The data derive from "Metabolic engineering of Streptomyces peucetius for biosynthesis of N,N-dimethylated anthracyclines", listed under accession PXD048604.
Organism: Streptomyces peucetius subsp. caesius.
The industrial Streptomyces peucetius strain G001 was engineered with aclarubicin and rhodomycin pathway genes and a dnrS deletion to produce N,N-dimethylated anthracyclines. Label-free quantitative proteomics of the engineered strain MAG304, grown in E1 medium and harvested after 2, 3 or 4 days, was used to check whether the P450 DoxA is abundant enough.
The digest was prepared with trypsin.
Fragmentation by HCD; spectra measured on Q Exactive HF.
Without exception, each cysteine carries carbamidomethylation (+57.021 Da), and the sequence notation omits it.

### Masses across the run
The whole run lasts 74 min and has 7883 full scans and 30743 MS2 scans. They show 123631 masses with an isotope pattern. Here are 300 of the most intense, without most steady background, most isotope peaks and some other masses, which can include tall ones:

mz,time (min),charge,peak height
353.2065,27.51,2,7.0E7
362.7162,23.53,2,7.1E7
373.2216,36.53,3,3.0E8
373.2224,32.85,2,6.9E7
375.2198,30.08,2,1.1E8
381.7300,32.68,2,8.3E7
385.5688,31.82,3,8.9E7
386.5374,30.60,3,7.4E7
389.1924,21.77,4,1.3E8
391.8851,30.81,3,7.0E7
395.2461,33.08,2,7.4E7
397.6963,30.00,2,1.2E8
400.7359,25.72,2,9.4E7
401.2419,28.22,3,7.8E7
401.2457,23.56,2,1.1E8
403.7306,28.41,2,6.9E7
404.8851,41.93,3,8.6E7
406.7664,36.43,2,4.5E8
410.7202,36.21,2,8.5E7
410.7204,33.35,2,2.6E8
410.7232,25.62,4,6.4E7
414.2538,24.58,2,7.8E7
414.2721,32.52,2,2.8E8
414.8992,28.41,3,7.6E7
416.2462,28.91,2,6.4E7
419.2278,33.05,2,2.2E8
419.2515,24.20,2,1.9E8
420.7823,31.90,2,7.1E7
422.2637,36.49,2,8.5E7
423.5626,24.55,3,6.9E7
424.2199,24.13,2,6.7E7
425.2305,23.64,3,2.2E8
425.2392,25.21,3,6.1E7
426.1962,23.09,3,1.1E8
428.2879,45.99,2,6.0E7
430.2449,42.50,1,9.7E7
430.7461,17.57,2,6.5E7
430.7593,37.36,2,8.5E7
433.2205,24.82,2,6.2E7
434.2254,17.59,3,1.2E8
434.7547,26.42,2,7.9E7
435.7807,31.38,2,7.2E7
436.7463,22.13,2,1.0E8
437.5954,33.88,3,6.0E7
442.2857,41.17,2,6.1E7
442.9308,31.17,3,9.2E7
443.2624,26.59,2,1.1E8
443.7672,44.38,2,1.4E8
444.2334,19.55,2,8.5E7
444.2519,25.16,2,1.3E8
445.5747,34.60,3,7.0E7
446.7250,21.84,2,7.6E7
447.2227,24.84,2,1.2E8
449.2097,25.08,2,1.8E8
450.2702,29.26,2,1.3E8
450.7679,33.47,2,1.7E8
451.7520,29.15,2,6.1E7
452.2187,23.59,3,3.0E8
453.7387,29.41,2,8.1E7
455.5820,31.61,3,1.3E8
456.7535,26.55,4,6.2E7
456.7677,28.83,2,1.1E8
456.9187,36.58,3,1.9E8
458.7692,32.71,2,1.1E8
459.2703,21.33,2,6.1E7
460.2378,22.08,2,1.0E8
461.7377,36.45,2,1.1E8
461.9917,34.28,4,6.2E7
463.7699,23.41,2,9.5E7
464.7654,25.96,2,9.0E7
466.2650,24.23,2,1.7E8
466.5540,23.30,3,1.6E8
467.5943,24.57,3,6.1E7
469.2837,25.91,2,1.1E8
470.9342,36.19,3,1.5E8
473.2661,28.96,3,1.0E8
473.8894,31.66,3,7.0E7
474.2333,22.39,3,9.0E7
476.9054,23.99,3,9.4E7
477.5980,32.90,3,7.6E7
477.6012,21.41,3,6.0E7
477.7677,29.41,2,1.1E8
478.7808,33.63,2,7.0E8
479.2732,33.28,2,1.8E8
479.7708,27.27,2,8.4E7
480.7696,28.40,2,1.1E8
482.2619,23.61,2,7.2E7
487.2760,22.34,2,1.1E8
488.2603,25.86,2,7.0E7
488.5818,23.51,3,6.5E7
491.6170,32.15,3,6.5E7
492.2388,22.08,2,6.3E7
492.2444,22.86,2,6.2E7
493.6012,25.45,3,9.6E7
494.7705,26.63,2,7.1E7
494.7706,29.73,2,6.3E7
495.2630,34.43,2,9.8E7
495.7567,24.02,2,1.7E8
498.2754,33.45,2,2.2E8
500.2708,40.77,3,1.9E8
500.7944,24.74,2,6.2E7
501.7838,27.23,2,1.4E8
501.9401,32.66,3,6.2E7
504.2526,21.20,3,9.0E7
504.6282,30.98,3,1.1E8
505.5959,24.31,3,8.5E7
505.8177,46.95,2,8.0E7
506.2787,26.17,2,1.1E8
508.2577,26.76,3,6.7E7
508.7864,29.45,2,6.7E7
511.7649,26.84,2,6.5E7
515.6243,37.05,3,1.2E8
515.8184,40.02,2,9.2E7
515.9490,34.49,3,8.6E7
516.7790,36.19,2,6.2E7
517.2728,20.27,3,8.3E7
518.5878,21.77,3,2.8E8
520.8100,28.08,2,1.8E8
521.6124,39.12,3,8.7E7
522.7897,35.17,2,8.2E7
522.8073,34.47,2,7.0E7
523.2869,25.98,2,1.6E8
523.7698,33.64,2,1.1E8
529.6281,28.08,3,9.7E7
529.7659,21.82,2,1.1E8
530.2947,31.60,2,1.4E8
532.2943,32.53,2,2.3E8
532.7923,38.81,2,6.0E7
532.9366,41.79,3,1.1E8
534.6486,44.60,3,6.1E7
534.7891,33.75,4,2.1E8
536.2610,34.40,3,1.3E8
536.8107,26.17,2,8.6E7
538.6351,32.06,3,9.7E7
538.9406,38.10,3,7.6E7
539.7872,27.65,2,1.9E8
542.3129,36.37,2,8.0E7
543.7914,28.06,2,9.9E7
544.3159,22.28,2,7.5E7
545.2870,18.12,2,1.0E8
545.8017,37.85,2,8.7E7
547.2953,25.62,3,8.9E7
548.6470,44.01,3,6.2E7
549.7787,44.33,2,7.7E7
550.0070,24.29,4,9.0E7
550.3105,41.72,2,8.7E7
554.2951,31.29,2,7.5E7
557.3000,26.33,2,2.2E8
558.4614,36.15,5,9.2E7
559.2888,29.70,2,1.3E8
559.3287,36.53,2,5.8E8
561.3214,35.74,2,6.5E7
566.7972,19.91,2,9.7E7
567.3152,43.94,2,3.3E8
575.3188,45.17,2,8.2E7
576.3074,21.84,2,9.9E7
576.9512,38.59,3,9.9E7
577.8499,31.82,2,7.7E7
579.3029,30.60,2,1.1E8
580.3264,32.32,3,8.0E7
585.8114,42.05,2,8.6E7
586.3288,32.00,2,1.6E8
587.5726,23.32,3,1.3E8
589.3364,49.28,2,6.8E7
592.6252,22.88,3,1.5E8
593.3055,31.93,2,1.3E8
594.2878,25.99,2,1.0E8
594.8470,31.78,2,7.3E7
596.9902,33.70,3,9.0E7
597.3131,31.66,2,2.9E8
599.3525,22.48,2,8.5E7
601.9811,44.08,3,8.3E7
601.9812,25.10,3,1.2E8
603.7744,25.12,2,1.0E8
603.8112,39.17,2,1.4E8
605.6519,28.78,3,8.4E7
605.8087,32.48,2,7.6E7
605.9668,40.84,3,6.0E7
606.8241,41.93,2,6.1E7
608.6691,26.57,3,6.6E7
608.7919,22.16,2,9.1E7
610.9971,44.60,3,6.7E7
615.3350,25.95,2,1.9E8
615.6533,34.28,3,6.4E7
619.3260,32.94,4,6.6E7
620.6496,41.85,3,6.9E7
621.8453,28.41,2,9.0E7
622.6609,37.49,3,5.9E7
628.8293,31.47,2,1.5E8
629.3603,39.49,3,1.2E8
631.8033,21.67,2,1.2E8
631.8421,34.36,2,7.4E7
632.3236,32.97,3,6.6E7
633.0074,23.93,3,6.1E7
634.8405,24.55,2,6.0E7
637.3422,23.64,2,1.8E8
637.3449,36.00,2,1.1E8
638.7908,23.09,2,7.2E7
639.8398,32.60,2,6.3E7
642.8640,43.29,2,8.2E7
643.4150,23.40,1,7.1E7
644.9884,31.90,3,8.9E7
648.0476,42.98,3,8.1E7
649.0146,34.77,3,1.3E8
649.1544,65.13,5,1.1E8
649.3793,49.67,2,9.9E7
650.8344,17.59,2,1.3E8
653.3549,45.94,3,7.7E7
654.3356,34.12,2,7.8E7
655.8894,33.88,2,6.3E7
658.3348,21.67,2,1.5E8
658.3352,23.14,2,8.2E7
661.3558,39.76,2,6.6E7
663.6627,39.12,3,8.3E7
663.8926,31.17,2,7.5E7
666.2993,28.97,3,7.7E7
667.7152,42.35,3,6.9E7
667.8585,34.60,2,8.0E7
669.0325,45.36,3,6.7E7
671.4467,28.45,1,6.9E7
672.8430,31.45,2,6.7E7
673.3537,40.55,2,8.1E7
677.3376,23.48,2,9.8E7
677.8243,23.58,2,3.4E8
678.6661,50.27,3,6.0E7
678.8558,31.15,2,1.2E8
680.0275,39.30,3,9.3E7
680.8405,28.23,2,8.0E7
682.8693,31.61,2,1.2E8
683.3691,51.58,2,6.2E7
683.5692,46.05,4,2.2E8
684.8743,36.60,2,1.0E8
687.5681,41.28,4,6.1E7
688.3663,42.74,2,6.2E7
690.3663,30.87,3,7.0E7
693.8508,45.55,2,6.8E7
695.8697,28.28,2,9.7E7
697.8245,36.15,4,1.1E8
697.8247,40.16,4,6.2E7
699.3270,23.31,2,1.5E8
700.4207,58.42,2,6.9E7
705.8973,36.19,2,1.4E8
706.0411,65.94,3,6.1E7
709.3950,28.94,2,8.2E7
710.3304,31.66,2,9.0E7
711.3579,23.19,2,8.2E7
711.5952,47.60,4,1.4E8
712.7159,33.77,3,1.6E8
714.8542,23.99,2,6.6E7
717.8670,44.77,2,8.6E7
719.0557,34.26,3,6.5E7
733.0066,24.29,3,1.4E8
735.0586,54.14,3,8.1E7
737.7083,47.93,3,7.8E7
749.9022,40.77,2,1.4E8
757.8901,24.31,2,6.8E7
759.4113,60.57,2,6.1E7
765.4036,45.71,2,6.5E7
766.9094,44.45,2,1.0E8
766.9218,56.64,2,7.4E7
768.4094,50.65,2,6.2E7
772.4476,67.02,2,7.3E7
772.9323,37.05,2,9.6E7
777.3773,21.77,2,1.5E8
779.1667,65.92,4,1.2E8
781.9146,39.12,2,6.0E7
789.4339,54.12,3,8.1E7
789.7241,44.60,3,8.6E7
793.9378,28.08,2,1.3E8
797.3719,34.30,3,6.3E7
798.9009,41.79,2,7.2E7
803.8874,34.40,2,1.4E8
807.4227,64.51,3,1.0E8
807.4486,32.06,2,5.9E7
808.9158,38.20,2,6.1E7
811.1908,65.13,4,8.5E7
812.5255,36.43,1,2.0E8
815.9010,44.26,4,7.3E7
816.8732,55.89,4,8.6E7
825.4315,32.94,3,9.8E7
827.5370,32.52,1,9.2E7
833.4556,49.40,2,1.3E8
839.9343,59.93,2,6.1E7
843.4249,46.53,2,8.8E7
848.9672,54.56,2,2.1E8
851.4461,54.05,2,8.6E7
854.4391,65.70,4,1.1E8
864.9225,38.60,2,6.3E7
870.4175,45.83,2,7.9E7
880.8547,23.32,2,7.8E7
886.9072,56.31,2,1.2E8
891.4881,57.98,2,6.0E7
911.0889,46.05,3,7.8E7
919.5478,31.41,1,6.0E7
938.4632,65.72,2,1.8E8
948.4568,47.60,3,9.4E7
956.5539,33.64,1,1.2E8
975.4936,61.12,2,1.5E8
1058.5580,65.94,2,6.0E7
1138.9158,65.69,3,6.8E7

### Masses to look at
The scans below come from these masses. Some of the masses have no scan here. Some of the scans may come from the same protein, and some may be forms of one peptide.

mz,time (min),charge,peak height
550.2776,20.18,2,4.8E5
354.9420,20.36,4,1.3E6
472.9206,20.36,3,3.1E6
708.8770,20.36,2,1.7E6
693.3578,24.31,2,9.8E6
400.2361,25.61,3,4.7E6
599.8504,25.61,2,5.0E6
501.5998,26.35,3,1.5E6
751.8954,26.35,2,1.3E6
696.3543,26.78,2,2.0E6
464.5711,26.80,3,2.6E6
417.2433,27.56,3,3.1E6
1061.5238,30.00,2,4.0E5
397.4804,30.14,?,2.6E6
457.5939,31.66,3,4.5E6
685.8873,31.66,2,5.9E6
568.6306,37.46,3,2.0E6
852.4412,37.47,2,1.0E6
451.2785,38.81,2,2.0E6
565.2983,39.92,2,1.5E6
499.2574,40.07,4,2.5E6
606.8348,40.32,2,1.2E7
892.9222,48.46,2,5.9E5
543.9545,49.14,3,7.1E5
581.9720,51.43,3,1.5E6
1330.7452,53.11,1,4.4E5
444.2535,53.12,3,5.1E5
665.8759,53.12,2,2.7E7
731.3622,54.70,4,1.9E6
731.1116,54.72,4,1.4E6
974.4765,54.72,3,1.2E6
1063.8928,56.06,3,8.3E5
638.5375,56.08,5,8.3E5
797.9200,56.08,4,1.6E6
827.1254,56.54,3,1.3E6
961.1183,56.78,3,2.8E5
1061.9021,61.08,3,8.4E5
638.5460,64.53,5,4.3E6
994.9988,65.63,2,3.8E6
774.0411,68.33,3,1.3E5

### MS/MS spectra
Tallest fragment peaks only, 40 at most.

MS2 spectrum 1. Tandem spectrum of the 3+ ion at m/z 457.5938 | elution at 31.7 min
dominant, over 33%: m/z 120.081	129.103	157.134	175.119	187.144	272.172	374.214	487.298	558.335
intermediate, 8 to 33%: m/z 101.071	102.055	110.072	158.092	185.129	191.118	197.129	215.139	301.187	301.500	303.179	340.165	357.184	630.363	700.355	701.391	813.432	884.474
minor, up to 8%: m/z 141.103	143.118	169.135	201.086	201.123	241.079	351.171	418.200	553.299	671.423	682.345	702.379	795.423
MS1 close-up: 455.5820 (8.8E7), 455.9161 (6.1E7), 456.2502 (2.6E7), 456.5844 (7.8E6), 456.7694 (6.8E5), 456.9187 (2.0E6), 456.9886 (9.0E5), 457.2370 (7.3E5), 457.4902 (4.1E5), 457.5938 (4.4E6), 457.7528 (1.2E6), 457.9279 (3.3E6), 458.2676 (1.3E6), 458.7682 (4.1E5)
Best match: LKAEEEIAIAQR
Est. probability: 0.95
Next best: none found
Ions assigned:
mz,ion
101.071,imm(Q)
102.055,imm(E)
157.134,int IA-CO
158.092,y1-NH3+
175.119,y1+
185.129,int IA
201.086,int AE
303.179,y2+
357.184,y3-NH3+
374.214,y3+
487.298,y4+
553.299,b5-H2O+
558.335,y5+
671.423,y6+
682.345,b6-H2O+
700.355,b6+
795.423,b7-H2O+
813.432,b7+
884.474,b8+

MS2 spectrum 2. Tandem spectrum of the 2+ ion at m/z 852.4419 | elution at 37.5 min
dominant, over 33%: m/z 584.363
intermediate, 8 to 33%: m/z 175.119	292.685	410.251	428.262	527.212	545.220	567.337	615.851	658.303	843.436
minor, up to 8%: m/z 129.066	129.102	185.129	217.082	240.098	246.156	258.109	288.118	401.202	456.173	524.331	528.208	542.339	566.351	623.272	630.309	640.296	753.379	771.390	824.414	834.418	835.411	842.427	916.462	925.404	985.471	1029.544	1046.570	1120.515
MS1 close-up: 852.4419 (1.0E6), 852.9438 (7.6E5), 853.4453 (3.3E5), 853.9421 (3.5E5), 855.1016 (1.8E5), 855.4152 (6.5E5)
Best match: EQTDAIIAYDPGVRR
Est. probability: 0.99
Next best: none found
Ions assigned:
mz,ion
175.119,y1+
185.129,int AI
217.082,int TD
240.098,b2-H2O+
258.109,b2+
288.118,int TDA
401.202,int TDAI
410.251,int PGVR
456.173,b4-H2O+
527.212,b5-H2O+
545.220,b5+
567.337,y5-NH3+
584.363,y5+
615.851,y11++
630.309,a6+
640.296,b6-H2O+
658.303,b6+
753.379,b7-H2O+
771.390,b7+
824.414,b8-H2O+
842.427,b8+
843.436,precursor-H2O++
916.462,y8-NH3+
1029.544,y9-NH3+
1046.570,y9+
1120.515,b10+

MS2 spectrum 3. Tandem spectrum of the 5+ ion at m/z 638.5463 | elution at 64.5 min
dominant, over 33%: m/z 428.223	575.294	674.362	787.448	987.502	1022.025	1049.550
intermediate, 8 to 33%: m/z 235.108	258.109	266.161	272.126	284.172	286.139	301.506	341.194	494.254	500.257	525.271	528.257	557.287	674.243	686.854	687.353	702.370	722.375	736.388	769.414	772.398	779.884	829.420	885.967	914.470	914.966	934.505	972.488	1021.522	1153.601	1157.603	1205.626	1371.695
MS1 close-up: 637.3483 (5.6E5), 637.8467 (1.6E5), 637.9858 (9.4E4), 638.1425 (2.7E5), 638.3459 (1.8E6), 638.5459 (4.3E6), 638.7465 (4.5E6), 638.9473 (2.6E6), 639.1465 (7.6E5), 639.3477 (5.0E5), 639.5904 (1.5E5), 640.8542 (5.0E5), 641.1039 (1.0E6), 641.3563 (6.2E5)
Best match: not identified

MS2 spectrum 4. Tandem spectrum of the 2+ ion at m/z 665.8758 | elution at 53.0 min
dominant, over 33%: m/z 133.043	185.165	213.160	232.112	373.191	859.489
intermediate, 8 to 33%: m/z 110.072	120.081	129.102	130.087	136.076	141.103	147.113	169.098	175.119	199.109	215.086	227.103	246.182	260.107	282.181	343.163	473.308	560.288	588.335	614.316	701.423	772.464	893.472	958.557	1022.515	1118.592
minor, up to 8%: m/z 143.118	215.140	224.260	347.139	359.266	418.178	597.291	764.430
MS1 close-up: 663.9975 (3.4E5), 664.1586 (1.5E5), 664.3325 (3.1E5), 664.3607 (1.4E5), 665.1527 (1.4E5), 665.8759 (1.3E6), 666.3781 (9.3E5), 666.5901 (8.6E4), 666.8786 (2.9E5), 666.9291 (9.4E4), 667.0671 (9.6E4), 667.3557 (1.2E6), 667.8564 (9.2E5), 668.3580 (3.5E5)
Best match: LVCVSAIDNLVK
Est. probability: 0.99
Next best: none found
Ions assigned:
mz,ion
129.102,y1-H2O+
130.087,y1-NH3+
133.043,imm(C(cam))
147.113,y1+
185.165,a2+
213.160,b2+
232.112,int VC-CO
246.182,y2+
260.107,int VC
343.163,int IDN
347.139,int CVS
359.266,y3+
373.191,b3+
418.178,int CVSA
473.308,y4+
588.335,y5+
701.423,y6+
772.464,y7+
859.489,y8+
958.557,y9+
1118.592,y10+

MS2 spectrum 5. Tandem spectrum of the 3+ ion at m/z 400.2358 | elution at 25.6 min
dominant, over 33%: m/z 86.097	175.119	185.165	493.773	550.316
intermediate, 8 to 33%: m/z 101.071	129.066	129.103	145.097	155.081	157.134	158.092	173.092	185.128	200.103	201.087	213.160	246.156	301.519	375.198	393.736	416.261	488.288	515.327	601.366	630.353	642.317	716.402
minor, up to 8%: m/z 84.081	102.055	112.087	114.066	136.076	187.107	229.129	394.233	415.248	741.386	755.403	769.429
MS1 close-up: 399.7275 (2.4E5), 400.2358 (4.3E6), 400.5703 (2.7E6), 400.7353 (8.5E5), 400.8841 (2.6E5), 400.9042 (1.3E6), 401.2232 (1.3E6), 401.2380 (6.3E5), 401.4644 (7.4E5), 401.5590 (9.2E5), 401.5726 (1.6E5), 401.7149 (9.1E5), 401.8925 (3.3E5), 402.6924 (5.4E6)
Best match: VLAERDVAVAR
Est. probability: 0.99
Next best: none found
Ions assigned:
mz,ion
86.097,imm(L/I)
102.055,imm(E)
112.087,imm(R-NH3)
157.134,int LA-CO
158.092,y1-NH3+
173.092,int AE-CO
175.119,y1+
185.128,int LA
185.165,a2+
201.087,int AE
213.160,b2+
229.129,y2-NH3+
246.156,y2+
393.736,y7++
394.233,precursor-H2O+++
416.261,y4+
493.773,y9++
515.327,y5+
550.316,y10++
630.353,y6+
769.429,y7-NH3+

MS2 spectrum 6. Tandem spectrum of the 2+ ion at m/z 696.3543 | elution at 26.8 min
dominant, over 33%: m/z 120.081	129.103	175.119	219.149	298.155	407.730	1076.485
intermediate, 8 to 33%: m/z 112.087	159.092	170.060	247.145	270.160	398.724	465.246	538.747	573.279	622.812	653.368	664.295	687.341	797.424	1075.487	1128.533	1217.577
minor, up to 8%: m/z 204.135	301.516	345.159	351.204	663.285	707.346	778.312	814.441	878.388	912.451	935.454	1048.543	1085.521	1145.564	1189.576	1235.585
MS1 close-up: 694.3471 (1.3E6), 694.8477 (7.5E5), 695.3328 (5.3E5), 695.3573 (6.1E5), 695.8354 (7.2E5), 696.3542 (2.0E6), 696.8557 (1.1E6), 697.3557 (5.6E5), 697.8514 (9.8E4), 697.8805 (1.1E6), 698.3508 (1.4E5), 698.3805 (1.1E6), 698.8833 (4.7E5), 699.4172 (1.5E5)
Best match: FVSEDGSPRLER
Est. probability: 0.90
Next best: none found
Source protein: DUF3618 domain-containing protein (OGH68_13125, A0ABY6I5R4)
Ions assigned:
mz,ion
112.087,imm(R-NH3)
120.081,imm(F)
175.119,y1+
219.149,a2+
247.145,b2+
398.724,y7-H2O++
407.730,y7++
465.246,y8++
573.279,y10++
622.812,y11++
653.368,y5-NH3+
687.341,precursor-H2O++
797.424,y7-NH3+
814.441,y7+
912.451,y8-NH3+
1128.533,y10-NH3+
1145.564,y10+
1217.577,b11+

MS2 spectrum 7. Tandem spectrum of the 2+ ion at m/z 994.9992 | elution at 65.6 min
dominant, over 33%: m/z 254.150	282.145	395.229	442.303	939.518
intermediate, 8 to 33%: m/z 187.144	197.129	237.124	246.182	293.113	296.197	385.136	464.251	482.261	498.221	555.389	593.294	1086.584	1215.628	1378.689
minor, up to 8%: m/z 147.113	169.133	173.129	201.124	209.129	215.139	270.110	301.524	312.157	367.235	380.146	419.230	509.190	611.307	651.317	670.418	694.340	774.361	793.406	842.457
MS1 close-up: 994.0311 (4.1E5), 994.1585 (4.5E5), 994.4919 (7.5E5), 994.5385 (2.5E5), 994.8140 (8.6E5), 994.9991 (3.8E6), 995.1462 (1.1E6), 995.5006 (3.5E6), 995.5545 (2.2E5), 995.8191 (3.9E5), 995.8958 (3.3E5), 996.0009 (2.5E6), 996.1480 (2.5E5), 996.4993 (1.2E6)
Best match: no confident match

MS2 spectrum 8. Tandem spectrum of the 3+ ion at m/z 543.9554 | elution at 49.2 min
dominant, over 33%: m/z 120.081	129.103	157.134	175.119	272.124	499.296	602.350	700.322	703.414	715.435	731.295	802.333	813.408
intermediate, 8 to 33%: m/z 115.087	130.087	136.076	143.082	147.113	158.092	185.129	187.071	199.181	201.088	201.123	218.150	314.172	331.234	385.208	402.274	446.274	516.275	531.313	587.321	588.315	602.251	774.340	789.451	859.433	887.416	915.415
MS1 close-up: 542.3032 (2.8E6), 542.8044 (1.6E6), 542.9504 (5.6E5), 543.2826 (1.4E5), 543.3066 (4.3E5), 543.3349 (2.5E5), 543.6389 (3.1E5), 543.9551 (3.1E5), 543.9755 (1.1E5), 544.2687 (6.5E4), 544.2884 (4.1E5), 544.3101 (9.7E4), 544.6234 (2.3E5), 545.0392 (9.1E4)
Best match: RSDADGEAILAEALAK
Est. probability: 0.99
Next best: none found
Source protein: RNA polymerase-binding protein RbpA (rbpA, A0ABY6I3E2)
Ions assigned:
mz,ion
129.103,y1-H2O+
130.087,y1-NH3+
147.113,y1+
201.123,y2-NH3+
218.150,y2+
272.124,int AEA
314.172,int EAI
331.234,y3+
385.208,int LAEA
402.274,y4+
531.313,y5+
602.251,b6+
602.350,y6+
715.435,y7+
731.295,b7+
774.340,a8+
802.333,b8+
887.416,a9+
915.415,b9+

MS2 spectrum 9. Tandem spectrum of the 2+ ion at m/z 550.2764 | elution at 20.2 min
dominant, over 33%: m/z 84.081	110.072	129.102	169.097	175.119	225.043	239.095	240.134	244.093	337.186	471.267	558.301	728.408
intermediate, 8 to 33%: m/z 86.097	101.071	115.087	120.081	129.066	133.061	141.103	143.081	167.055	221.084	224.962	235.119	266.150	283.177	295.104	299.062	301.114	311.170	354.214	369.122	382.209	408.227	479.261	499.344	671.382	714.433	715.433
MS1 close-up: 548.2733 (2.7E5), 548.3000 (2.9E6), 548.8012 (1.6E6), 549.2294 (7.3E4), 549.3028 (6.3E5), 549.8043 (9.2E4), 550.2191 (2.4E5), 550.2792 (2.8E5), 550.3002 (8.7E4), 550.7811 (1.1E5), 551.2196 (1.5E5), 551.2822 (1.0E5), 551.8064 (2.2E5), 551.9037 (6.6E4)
Best match: GADQGLSPAQR
Est. probability: 0.90
Next best: none found
Ions assigned:
mz,ion
86.097,imm(L/I)
101.071,a2+
129.066,b2+
175.119,y1+
244.093,b3+
301.114,int DQG
471.267,y4+
558.301,y5+
671.382,y6+
728.408,y7+

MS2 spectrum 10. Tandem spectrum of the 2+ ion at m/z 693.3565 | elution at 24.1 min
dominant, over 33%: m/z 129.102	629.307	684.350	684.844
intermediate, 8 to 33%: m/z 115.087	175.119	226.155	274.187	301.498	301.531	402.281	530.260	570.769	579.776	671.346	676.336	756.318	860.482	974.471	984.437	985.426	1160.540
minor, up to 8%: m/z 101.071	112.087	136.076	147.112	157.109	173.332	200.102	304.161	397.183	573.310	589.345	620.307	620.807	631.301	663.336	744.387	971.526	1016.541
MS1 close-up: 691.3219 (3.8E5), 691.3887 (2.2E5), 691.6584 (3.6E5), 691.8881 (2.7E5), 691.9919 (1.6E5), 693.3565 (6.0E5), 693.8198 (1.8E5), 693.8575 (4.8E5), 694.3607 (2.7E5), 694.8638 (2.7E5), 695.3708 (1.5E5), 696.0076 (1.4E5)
Best match: [-17.0265]-QERETELDRVK
Est. probability: 0.99
Next best: none found
Ions assigned:
mz,ion
101.071,imm(Q)
112.087,imm(R-NH3)
129.102,y1-H2O+
147.112,y1+
397.183,b3+
402.281,y3+
570.769,b9++
573.310,y9++
620.307,b10++
620.807,b10++ isotope
684.350,precursor-H2O++
684.844,precursor-NH3++
756.318,b6+
860.482,y7+
971.526,y8-H2O+
984.437,b8+

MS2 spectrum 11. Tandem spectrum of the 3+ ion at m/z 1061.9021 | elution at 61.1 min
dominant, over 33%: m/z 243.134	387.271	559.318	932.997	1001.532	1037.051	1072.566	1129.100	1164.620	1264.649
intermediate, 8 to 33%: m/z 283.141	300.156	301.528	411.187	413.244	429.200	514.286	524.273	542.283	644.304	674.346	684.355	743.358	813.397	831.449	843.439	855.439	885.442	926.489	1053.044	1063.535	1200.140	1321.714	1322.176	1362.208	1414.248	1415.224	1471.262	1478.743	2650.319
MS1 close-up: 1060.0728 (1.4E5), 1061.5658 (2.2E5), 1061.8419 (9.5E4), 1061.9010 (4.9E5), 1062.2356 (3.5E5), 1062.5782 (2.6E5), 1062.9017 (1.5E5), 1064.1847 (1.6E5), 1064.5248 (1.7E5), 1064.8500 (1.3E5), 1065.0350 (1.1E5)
Best match: IELGEIEAALAAHPSVAQAAVVPDRDGDIVR via the M+1 peak
Est. probability: 0.99
Next best: none found
Ions assigned:
mz,ion
243.134,b2+
300.156,int ELG
387.271,y3+
413.244,b4+
429.200,int ELGE
514.286,a5+
524.273,b5-H2O+
542.283,b5+
559.318,y5+
674.346,y6+
855.439,b8+
926.489,b9+
932.997,y18++
1001.532,y19++
1037.051,y20++
1072.566,y21++
1129.100,y22++
1164.620,y23++
1200.140,y24++
1264.649,y25++
1414.248,y28++

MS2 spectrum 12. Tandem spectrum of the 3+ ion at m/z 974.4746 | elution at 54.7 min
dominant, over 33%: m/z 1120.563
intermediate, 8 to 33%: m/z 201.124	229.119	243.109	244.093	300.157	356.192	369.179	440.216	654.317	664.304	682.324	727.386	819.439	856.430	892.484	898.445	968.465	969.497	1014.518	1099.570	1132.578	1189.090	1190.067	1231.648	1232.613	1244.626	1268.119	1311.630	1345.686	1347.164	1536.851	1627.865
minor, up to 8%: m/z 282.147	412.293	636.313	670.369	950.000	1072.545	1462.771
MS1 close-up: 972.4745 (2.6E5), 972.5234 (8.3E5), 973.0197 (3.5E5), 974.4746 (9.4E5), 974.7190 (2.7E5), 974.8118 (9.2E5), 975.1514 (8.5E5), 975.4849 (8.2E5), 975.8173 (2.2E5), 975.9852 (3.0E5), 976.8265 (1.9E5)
Best match: EVASASHPDEDRPWLVYLEGGPGNAVR
Est. probability: 0.90
Next best: none found
Ions assigned:
mz,ion
201.124,a2+
229.119,b2+
243.109,int GNA
244.093,int EGG
282.147,b3-H2O+
300.157,b3+
369.179,b4-H2O+
440.216,b5-H2O+
664.304,b7-H2O+
670.369,y7+
682.324,b7+
727.386,y8+
856.430,y9+
892.484,y16++
898.445,y25+++
950.000,y17++
968.465,precursor-H2O+++
1014.518,y18++
1120.563,y20++
1132.578,y11+
1189.090,y21++
1231.648,y12+
1232.613,y22++
1268.119,y23++
1311.630,y24++
1347.164,y25++
1627.865,y15+

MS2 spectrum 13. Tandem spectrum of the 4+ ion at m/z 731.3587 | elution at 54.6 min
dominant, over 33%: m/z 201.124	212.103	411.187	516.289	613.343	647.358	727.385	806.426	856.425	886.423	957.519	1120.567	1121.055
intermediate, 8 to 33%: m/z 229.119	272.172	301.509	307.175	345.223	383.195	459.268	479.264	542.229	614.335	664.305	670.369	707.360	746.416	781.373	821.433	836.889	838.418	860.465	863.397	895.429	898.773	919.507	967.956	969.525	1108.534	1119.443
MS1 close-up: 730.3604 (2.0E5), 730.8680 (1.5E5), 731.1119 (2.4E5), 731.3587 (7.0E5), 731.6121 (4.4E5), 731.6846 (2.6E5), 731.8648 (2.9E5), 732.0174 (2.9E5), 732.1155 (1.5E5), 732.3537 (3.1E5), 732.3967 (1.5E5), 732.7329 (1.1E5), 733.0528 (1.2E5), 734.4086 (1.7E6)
Best match: EVASASHPDEDRPWLVYLEGGPGNAVR via the M+1 peak
Est. probability: 0.25
Next best: EVASASHPDEDR[+0.9840]PWLVYLEGGPGNAVR [0.10]
Either deamidation, or the instrument picked a heavier isotope.
Ions assigned under the best match:
mz,ion
201.124,a2+
212.103,int GGP
229.119,b2+
307.175,y6++
345.223,y3+
459.268,y4+
516.289,y5+
613.343,y6+
664.305,b7-H2O+
670.369,y7+
727.385,y8+
836.889,b15-H2O++
838.418,y9-H2O+
856.425,y9+
886.423,b16-H2O++
895.429,b16++
967.956,b17-H2O++
969.525,y10+
1120.567,y20++

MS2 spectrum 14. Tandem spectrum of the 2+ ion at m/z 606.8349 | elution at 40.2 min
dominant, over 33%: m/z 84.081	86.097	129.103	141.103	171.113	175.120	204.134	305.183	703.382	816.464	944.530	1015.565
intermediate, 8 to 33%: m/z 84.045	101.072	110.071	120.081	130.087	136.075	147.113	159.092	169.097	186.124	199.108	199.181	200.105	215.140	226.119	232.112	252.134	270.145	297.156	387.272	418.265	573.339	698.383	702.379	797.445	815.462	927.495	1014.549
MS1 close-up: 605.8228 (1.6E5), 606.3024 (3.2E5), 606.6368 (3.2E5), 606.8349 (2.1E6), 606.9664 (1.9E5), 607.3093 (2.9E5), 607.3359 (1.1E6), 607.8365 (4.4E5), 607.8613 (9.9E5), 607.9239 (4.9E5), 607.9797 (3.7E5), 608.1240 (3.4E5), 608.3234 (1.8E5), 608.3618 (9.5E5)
Best match: TPAQIEADIVR
Est. probability: 0.99
Next best: none found
Source protein: DUF3618 domain-containing protein (OGH68_13125, A0ABY6I5R4)
Ions assigned:
mz,ion
84.045,imm(E-H2O)
86.097,imm(L/I)
101.072,imm(Q)
171.113,a2+
175.120,y1+
199.108,b2+
252.134,b3-H2O+
270.145,b3+
297.156,int PAQ
387.272,y3+
573.339,y5+
702.379,y6+
797.445,y7-H2O+
815.462,y7+
1014.549,y9+

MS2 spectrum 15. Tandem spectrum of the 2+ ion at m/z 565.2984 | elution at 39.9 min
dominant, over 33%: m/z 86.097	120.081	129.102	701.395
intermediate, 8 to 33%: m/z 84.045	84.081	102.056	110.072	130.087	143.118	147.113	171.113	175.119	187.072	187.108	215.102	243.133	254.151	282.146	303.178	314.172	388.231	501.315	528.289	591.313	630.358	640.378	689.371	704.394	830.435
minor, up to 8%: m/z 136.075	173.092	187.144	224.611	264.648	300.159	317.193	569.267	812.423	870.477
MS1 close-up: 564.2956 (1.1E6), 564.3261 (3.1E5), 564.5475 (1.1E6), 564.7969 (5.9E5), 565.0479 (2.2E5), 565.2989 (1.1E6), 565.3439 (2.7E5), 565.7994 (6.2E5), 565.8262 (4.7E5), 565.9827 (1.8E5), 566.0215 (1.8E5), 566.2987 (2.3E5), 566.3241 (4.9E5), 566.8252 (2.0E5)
Best match: EGLEAELAAAR
Est. probability: 0.99
Next best: none found
Ions assigned:
mz,ion
84.045,imm(E-H2O)
86.097,imm(L/I)
102.056,a1+
143.118,int GL-CO
171.113,int GL
175.119,y1+
187.072,b2+
243.133,int LE
282.146,b3-H2O+
300.159,b3+
314.172,int LEA
317.193,y3+
388.231,y4+
501.315,y5+
630.358,y6+
701.395,y7+
812.423,y8-H2O+
830.435,y8+

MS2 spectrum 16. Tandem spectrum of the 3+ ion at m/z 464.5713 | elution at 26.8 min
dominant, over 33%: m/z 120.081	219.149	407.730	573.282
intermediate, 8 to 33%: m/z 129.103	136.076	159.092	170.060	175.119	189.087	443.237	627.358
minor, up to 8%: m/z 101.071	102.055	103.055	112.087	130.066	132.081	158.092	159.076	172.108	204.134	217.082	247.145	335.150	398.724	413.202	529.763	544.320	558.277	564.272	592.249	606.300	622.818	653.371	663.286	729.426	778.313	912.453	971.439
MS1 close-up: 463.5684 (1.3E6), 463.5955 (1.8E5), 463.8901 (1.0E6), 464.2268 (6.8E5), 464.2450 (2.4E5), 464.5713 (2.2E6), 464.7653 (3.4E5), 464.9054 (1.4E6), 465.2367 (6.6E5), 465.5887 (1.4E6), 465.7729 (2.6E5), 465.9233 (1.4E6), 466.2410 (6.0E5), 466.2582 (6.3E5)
Same neutral mass as scan 6, at another charge and at about the same time. The peaks in common include scan 6's b2+, y1+, y7++, y10++ and y11++.
Best match: FVSEDGSPRLER
Est. probability: 0.90
Next best: none found
Source protein: DUF3618 domain-containing protein (OGH68_13125, A0ABY6I5R4)
Ions assigned:
mz,ion
102.055,imm(E)
112.087,imm(R-NH3)
120.081,imm(F)
158.092,y1-NH3+
175.119,y1+
189.087,int SE-CO
217.082,int SE
219.149,a2+
247.145,b2+
398.724,y7-H2O++
407.730,y7++
529.763,y9++
564.272,y10-H2O++
573.282,y10++
622.818,y11++
653.371,y5-NH3+
912.453,y8-NH3+

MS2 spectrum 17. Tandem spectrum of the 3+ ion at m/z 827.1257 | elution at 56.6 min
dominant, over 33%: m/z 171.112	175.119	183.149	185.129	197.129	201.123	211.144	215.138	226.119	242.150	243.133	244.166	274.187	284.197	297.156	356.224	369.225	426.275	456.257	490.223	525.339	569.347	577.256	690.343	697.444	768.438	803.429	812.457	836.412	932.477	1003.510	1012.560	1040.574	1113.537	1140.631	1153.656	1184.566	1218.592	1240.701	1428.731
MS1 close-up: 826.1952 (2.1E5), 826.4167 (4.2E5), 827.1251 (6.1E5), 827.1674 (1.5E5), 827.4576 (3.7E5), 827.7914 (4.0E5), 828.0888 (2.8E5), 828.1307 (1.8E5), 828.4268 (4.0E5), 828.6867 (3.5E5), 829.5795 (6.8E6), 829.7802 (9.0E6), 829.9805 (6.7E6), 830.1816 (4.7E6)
Best match: SSLQRPVPFQVSLDLDKLSPPR
Est. probability: 0.99
Next best: none found
Ions assigned:
mz,ion
175.119,y1+
369.225,y3+
426.275,int KLSP
456.257,y4+
569.347,y5+
697.444,y6+
768.438,b7+
812.457,y7+
1012.560,b9+
1040.574,y9+
1140.631,b10+
1153.656,y10+
1240.701,y11+

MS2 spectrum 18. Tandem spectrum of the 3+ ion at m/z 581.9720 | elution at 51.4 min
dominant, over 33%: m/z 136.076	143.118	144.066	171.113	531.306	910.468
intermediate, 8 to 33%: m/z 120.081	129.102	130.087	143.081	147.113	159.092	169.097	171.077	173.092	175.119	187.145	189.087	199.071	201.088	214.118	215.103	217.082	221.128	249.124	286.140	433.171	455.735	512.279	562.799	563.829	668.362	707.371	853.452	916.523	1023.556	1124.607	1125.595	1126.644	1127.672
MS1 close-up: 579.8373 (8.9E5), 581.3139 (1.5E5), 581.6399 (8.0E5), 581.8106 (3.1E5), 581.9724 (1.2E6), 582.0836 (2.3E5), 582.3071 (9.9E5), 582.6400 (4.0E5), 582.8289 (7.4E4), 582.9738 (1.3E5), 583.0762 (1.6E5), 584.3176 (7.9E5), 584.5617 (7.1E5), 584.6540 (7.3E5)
Best match: GIVDAYTLGGQHGLWR via the M+1 peak
Est. probability: 0.90
Next best: none found
Ions assigned:
mz,ion
136.076,imm(Y)
143.118,a2+
159.092,imm(W)
171.113,b2+
175.119,y1+
215.103,int VD
286.140,int VDA
455.735,y8++
512.279,y9++
531.306,y4+
562.799,y10++
668.362,y5+
853.452,y7+
910.468,y8+
1023.556,y9+
1124.607,y10+

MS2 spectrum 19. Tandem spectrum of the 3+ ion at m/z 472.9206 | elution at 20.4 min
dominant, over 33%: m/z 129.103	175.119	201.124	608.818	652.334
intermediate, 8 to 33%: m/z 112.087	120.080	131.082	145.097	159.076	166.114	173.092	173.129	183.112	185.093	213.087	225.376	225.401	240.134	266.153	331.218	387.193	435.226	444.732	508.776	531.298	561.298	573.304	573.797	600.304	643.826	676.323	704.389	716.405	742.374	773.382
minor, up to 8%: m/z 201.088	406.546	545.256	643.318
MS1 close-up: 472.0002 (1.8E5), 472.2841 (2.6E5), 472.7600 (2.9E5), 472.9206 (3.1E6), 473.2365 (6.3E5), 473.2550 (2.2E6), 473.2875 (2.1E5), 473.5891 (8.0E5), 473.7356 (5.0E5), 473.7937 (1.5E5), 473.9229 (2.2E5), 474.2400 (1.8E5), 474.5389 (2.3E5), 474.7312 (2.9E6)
Best match: ISAEKEVEAERR
Est. probability: 0.99
Next best: none found
Ions assigned:
mz,ion
112.087,imm(R-NH3)
131.082,int SA-CO
159.076,int SA
166.114,y2++
173.092,int AE-CO
173.129,a2+
175.119,y1+
183.112,b2-H2O+
201.088,int AE
201.124,b2+
266.153,y4++
331.218,y2+
435.226,y11+++
444.732,y7++
508.776,y8++
531.298,y4+
573.304,y9++
600.304,y10-NH3++
608.818,y10++
643.318,y5-NH3+
643.826,y11-NH3++
652.334,y11++
742.374,y6-NH3+

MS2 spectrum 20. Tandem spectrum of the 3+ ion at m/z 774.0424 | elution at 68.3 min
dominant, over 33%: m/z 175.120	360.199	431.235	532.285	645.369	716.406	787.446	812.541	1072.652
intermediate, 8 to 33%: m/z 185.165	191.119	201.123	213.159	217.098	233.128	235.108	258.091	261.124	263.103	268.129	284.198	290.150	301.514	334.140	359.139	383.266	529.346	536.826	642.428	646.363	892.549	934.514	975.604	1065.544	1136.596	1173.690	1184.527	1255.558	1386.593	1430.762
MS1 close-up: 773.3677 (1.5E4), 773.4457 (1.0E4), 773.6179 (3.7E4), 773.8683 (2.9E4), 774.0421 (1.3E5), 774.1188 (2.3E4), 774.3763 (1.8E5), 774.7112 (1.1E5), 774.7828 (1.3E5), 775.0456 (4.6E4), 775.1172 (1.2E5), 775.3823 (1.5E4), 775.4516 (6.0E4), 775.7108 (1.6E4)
Best match: FDADEVAGHLEAMFAALTAGGAR
Est. probability: 0.99
Next best: none found
Ions assigned:
mz,ion
175.120,y1+
235.108,a2+
263.103,b2+
290.150,int FAA
334.140,b3+
360.199,y4+
431.235,y5+
532.285,y6+
645.369,y7+
716.406,y8+
787.446,y9+
934.514,y10+
1065.544,y11+
1136.596,y12+
1184.527,b11+
1255.558,b12+
1386.593,b13+

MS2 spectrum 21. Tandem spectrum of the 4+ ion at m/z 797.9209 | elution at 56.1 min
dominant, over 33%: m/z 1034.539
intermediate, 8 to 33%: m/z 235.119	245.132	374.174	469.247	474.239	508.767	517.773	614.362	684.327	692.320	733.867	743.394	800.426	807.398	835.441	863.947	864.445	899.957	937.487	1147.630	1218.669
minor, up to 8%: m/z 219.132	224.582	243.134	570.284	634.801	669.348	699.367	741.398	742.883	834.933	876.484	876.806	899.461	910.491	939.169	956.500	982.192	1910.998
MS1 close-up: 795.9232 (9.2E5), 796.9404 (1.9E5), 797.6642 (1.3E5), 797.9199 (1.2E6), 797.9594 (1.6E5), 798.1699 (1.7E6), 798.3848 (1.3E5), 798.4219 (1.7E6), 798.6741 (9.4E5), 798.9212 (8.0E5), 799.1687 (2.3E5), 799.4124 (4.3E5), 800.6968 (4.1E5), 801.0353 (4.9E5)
Best match: MLESTSADVLRGHDVVFLALPHGESAPLAR
Est. probability: 0.90
Next best: none found
Ions assigned:
mz,ion
235.119,int PH
243.134,int LE
245.132,b2+
374.174,b3+
469.247,y9++
508.767,y10-H2O++
517.773,y10++
614.362,y6+
800.426,y8+
876.484,y25+++
937.487,y9+
939.169,y27+++
956.500,y18-NH3++
982.192,y28+++
1034.539,y10+
1147.630,y11+
1218.669,y12+

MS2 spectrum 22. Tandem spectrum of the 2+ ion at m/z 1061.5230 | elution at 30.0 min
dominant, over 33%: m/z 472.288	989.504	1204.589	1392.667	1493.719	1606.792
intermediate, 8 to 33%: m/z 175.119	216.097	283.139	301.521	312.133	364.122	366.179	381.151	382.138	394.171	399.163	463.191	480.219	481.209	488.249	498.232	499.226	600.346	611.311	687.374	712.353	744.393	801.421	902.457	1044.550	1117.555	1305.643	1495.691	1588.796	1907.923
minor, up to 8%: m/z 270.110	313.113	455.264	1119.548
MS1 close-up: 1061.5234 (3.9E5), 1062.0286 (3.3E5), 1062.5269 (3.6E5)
Best match: SQGGSVLTSTSQSTGGSGAPTVR
Est. probability: 0.99
Next best: none found
Ions assigned:
mz,ion
175.119,y1+
216.097,b2+
312.133,b4-H2O+
313.113,b4-NH3+
399.163,b5-H2O+
455.264,y4-NH3+
472.288,y4+
498.232,b6-H2O+
600.346,y6+
611.311,b7-H2O+
687.374,y7+
712.353,b8-H2O+
744.393,y8+
801.421,y9+
902.457,y10+
989.504,y11+
1117.555,y12+
1204.589,y13+
1305.643,y14+
1392.667,y15+
1493.719,y16+
1588.796,y17-H2O+
1606.792,y17+

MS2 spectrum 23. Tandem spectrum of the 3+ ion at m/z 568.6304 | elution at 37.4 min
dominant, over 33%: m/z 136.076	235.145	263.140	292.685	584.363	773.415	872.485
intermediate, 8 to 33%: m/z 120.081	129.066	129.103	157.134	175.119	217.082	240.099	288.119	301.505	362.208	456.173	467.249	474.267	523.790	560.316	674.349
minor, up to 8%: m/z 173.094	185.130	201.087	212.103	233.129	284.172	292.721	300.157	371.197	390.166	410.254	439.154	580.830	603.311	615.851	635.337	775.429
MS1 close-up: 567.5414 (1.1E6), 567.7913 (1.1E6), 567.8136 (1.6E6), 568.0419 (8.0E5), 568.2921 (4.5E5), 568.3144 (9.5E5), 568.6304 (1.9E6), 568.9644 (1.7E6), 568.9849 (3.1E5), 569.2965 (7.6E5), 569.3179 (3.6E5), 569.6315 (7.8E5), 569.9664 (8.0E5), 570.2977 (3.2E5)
Same neutral mass as scan 2, in a different charge state and at about the same time. Recurring here: that scan's y1+, y5+ and y11++.
Best match: EQTDAIIAYDPGVRR
Est. probability: 0.90
Next best: none found
Ions assigned:
mz,ion
136.076,imm(Y)
157.134,int AI-CO
175.119,y1+
185.130,int AI
217.082,int TD
240.099,b2-H2O+
284.172,y5-NH3++
288.119,int TDA
292.685,y5++
300.157,int DAI
410.254,int PGVR
456.173,b4-H2O+
467.249,y8++
523.790,y9++
584.363,y5+
615.851,y11++

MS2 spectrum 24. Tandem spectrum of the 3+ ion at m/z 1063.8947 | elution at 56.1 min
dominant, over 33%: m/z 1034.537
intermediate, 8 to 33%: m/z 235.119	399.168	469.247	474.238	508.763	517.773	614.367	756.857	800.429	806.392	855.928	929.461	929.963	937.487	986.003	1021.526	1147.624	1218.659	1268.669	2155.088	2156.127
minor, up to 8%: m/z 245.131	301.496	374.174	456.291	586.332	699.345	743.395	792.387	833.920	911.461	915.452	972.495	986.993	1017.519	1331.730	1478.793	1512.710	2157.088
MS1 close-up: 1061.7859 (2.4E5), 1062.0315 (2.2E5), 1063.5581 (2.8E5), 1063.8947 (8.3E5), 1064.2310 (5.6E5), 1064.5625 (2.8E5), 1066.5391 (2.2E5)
Best match: MLESTSADVLRGHDVVFLALPHGESAPLAR via the M+1 peak
Est. probability: 0.99
Next best: none found
Ions assigned:
mz,ion
235.119,int PH
245.131,b2+
374.174,b3+
456.291,y4+
469.247,y9++
508.763,y10-H2O++
517.773,y10++
614.367,y6+
699.345,b13++
743.395,y7+
756.857,b14++
800.429,y8+
806.392,b15++
855.928,b16++
929.461,b17++
929.963,b17++ isotope
937.487,y9+
986.003,b18++
1017.519,y10-NH3+
1021.526,b19++
1034.537,y10+
1147.624,y11+
1218.659,y12+
1331.730,y13+
1478.793,y14+
1512.710,b14+

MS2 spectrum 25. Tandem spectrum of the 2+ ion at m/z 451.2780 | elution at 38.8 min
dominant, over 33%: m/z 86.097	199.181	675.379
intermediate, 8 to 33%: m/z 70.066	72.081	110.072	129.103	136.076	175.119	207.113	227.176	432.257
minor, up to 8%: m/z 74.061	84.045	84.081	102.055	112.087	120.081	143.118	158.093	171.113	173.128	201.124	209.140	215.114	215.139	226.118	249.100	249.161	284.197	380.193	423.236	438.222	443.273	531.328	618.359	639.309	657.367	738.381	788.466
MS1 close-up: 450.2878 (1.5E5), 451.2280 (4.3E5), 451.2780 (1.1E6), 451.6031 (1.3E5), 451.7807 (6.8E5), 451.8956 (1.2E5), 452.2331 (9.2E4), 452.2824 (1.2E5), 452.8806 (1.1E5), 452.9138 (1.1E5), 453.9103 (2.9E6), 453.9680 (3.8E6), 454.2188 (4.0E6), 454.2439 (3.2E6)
Best match: LLGSVSLGR
Est. probability: 0.99
Next best: none found
Ions assigned:
mz,ion
72.081,imm(V)
86.097,imm(L/I)
112.087,imm(R-NH3)
143.118,int LG-CO
158.093,y1-NH3+
171.113,int LG
173.128,int SL-CO
175.119,y1+
199.181,a2+
201.124,int SL
215.114,y2-NH3+
227.176,b2+
284.197,b3+
432.257,y4+
531.328,y5+
618.359,y6+
657.367,y7-H2O+
675.379,y7+
788.466,y8+

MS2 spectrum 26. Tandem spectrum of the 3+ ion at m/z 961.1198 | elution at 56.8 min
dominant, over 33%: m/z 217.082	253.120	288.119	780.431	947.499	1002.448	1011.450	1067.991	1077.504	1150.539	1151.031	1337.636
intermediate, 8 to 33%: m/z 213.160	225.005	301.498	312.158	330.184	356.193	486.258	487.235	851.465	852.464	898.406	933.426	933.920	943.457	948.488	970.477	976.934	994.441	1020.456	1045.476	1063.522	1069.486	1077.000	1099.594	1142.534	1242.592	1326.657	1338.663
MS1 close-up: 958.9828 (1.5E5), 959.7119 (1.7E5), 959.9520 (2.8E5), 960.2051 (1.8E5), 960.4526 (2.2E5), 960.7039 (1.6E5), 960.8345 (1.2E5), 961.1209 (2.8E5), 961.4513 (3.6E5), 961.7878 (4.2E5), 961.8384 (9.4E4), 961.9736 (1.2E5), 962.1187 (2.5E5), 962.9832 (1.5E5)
Best match: no peptide assigned

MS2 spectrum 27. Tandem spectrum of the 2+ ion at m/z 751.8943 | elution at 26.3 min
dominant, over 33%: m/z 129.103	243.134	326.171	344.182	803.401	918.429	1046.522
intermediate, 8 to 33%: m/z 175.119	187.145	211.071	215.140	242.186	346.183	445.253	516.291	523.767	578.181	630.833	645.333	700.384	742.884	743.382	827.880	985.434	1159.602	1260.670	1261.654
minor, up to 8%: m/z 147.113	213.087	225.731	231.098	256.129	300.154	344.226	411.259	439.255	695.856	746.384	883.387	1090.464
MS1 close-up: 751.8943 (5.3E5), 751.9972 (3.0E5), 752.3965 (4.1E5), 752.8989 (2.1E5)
Best match: IETLKDGTEAVGNR
Est. probability: 0.99
Next best: none found
Ions assigned:
mz,ion
175.119,y1+
213.087,int ET-H2O
215.140,a2+
231.098,int ET
242.186,int LK
243.134,b2+
300.154,int EAV
326.171,b3-H2O+
344.182,b3+
346.183,y3+
439.255,b4-H2O+
445.253,y4+
516.291,y5+
523.767,y10++
630.833,y12++
645.333,y6+
700.384,b6+
742.884,precursor-H2O++
743.382,precursor-NH3++
746.384,y7+
803.401,y8+
918.429,y9+
1046.522,y10+
1159.602,y11+

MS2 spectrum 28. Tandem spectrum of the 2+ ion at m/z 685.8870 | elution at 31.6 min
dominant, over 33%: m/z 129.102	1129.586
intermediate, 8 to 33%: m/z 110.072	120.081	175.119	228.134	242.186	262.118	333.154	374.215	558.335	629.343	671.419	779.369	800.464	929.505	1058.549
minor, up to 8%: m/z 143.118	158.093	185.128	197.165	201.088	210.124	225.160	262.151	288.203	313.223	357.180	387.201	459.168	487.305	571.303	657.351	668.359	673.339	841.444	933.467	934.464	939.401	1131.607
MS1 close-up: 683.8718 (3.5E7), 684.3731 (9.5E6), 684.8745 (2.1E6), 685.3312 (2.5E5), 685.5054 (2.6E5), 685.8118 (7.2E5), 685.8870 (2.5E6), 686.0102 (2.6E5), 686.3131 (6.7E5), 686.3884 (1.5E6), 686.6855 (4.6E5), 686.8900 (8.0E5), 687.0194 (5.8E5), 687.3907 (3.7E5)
The same neutral mass as scan 1, at another charge and at about the same time. Recurring here: that scan's y1+, y3+, y5+ and y6+.
Best match: LKAEEEIAIAQR
Est. probability: 0.99
Next best: none found
Ions assigned:
mz,ion
158.093,y1-NH3+
175.119,y1+
185.128,int IA
201.088,int AE
225.160,b2-NH3+
242.186,b2+
313.223,b3+
374.215,y3+
558.335,y5+
571.303,b5+
629.343,y11++
671.419,y6+
800.464,y7+
929.505,y8+
1058.549,y9+
1129.586,y10+

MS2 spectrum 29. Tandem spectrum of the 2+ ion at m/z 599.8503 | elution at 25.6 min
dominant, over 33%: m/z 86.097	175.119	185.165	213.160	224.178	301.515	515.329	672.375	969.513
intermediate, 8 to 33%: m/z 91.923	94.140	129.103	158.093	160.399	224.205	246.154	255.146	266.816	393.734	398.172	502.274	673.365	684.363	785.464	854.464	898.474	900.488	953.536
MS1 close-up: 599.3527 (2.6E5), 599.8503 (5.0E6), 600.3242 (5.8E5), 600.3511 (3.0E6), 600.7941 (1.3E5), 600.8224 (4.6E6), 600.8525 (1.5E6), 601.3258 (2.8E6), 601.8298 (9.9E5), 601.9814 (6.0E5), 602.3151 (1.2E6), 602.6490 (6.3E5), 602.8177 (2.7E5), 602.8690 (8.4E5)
Same neutral mass as scan 5, in a different charge state and at about the same time. Shared peaks include scan 5's b2+, y1+, y2+, y5+ and y7++.
Best match: VLAERDVAVAR
Est. probability: 0.99
Next best: none found
Ions assigned:
mz,ion
86.097,imm(L/I)
158.093,y1-NH3+
175.119,y1+
185.165,a2+
213.160,b2+
246.154,y2+
393.734,y7++
515.329,y5+
684.363,b6+
854.464,b8+
898.474,y8-NH3+
953.536,b9+
969.513,y9-NH3+

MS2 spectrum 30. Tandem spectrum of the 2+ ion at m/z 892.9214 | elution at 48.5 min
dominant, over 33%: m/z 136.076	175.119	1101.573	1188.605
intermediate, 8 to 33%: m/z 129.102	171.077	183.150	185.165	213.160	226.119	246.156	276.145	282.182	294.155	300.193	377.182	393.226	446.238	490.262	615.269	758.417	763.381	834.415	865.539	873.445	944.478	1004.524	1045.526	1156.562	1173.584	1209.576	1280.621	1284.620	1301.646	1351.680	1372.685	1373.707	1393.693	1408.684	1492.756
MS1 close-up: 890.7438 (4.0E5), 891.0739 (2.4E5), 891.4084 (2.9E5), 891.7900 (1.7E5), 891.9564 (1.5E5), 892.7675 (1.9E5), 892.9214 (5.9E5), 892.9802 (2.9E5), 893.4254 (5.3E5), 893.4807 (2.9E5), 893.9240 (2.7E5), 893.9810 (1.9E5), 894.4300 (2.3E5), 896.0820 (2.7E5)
Best match: GMTSGYSPIGACIISDR
Est. probability: 0.99
Next best: none found
Ions assigned:
mz,ion
136.076,imm(Y)
175.119,y1+
377.182,y3+
490.262,y4+
763.381,y6+
834.415,y7+
1004.524,y9+
1101.573,y10+
1188.605,y11+
1351.680,y12+
1408.684,b14+
Apparently also in the isolation window: VLSLAQQTADQAIAEAR [z=2] - b2+ 213.160, y2+ 246.156, b3+ 300.193, y4+ 446.238, y7+ 758.417, y8+ 873.445, y9+ 944.478, y10+ 1045.526, y11+ 1173.584, y12+ 1301.646, y13+ 1372.685

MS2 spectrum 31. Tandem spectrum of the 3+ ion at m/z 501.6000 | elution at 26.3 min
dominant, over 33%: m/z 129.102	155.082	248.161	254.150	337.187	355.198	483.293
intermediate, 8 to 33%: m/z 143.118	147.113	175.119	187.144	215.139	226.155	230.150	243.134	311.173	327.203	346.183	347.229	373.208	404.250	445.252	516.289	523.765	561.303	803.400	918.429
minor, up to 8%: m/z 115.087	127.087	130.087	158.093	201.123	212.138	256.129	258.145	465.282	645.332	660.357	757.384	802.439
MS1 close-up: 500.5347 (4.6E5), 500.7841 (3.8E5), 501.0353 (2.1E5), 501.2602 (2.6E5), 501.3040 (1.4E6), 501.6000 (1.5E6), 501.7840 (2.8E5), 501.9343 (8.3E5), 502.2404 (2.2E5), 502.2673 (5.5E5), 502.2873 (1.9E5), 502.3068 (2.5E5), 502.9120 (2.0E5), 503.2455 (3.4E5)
The same neutral mass as scan 27, at another charge and at about the same time. The peaks in common include scan 27's y1+, y3+, y4+, y5+, y6+, y8+, y9+ and y10++.
Best match: IETLKDGTEAVGNR
Est. probability: 0.99
Next best: none found
Ions assigned:
mz,ion
158.093,y1-NH3+
175.119,y1+
215.139,a2+
243.134,b2+
346.183,y3+
445.252,y4+
516.289,y5+
523.765,y10++
645.332,y6+
803.400,y8+
918.429,y9+

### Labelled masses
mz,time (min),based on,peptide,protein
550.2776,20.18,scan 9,GADQGLSPAQR,-
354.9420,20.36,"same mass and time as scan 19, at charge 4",ISAEKEVEAERR,-
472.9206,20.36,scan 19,ISAEKEVEAERR,-
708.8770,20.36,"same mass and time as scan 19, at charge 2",ISAEKEVEAERR,-
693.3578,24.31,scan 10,[-17.0265]-QERETELDRVK,-
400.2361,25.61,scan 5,VLAERDVAVAR,-
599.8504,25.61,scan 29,VLAERDVAVAR,-
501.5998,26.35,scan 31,IETLKDGTEAVGNR,-
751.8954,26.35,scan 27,IETLKDGTEAVGNR,-
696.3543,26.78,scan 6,FVSEDGSPRLER,DUF3618 domain-containing protein (A0ABY6I5R4)
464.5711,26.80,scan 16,FVSEDGSPRLER,DUF3618 domain-containing protein (A0ABY6I5R4)
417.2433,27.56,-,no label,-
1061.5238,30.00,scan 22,SQGGSVLTSTSQSTGGSGAPTVR,-
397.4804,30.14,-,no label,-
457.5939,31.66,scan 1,LKAEEEIAIAQR,-
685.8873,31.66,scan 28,LKAEEEIAIAQR,-
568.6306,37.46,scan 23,EQTDAIIAYDPGVRR,-
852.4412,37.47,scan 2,EQTDAIIAYDPGVRR,-
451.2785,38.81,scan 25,LLGSVSLGR,-
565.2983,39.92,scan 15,EGLEAELAAAR,-
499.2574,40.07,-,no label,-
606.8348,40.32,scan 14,TPAQIEADIVR,DUF3618 domain-containing protein (A0ABY6I5R4)
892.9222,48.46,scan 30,GMTSGYSPIGACIISDR,-
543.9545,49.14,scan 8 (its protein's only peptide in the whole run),RSDADGEAILAEALAK,rbpA (rests on one peptide)
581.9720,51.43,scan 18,GIVDAYTLGGQHGLWR via the M+1 peak,-
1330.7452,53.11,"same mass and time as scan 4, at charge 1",LVCVSAIDNLVK,-
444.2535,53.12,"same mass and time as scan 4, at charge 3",LVCVSAIDNLVK,-
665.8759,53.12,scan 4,LVCVSAIDNLVK,-
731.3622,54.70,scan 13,EVASASHPDEDRPWLVYLEGGPGNAVR via the M+1 peak (only a guess),-
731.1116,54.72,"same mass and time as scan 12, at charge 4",EVASASHPDEDRPWLVYLEGGPGNAVR,-
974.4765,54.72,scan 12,EVASASHPDEDRPWLVYLEGGPGNAVR,-
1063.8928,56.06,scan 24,MLESTSADVLRGHDVVFLALPHGESAPLAR via the M+1 peak,-
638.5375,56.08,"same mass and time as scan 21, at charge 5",MLESTSADVLRGHDVVFLALPHGESAPLAR,-
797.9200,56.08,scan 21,MLESTSADVLRGHDVVFLALPHGESAPLAR,-
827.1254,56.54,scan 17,SSLQRPVPFQVSLDLDKLSPPR,-
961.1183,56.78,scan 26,no label,-
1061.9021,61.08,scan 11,IELGEIEAALAAHPSVAQAAVVPDRDGDIVR via the M+1 peak,-
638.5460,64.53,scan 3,no label,-
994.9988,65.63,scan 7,no label,-
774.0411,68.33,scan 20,FDADEVAGHLEAMFAALTAGGAR,-

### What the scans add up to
- Scans 6, 14 and 16: 2 peptides of DUF3618 domain-containing protein (OGH68_13125, A0ABY6I5R4). These scans cover residues 6-16 and 71-82 of its 106 residues.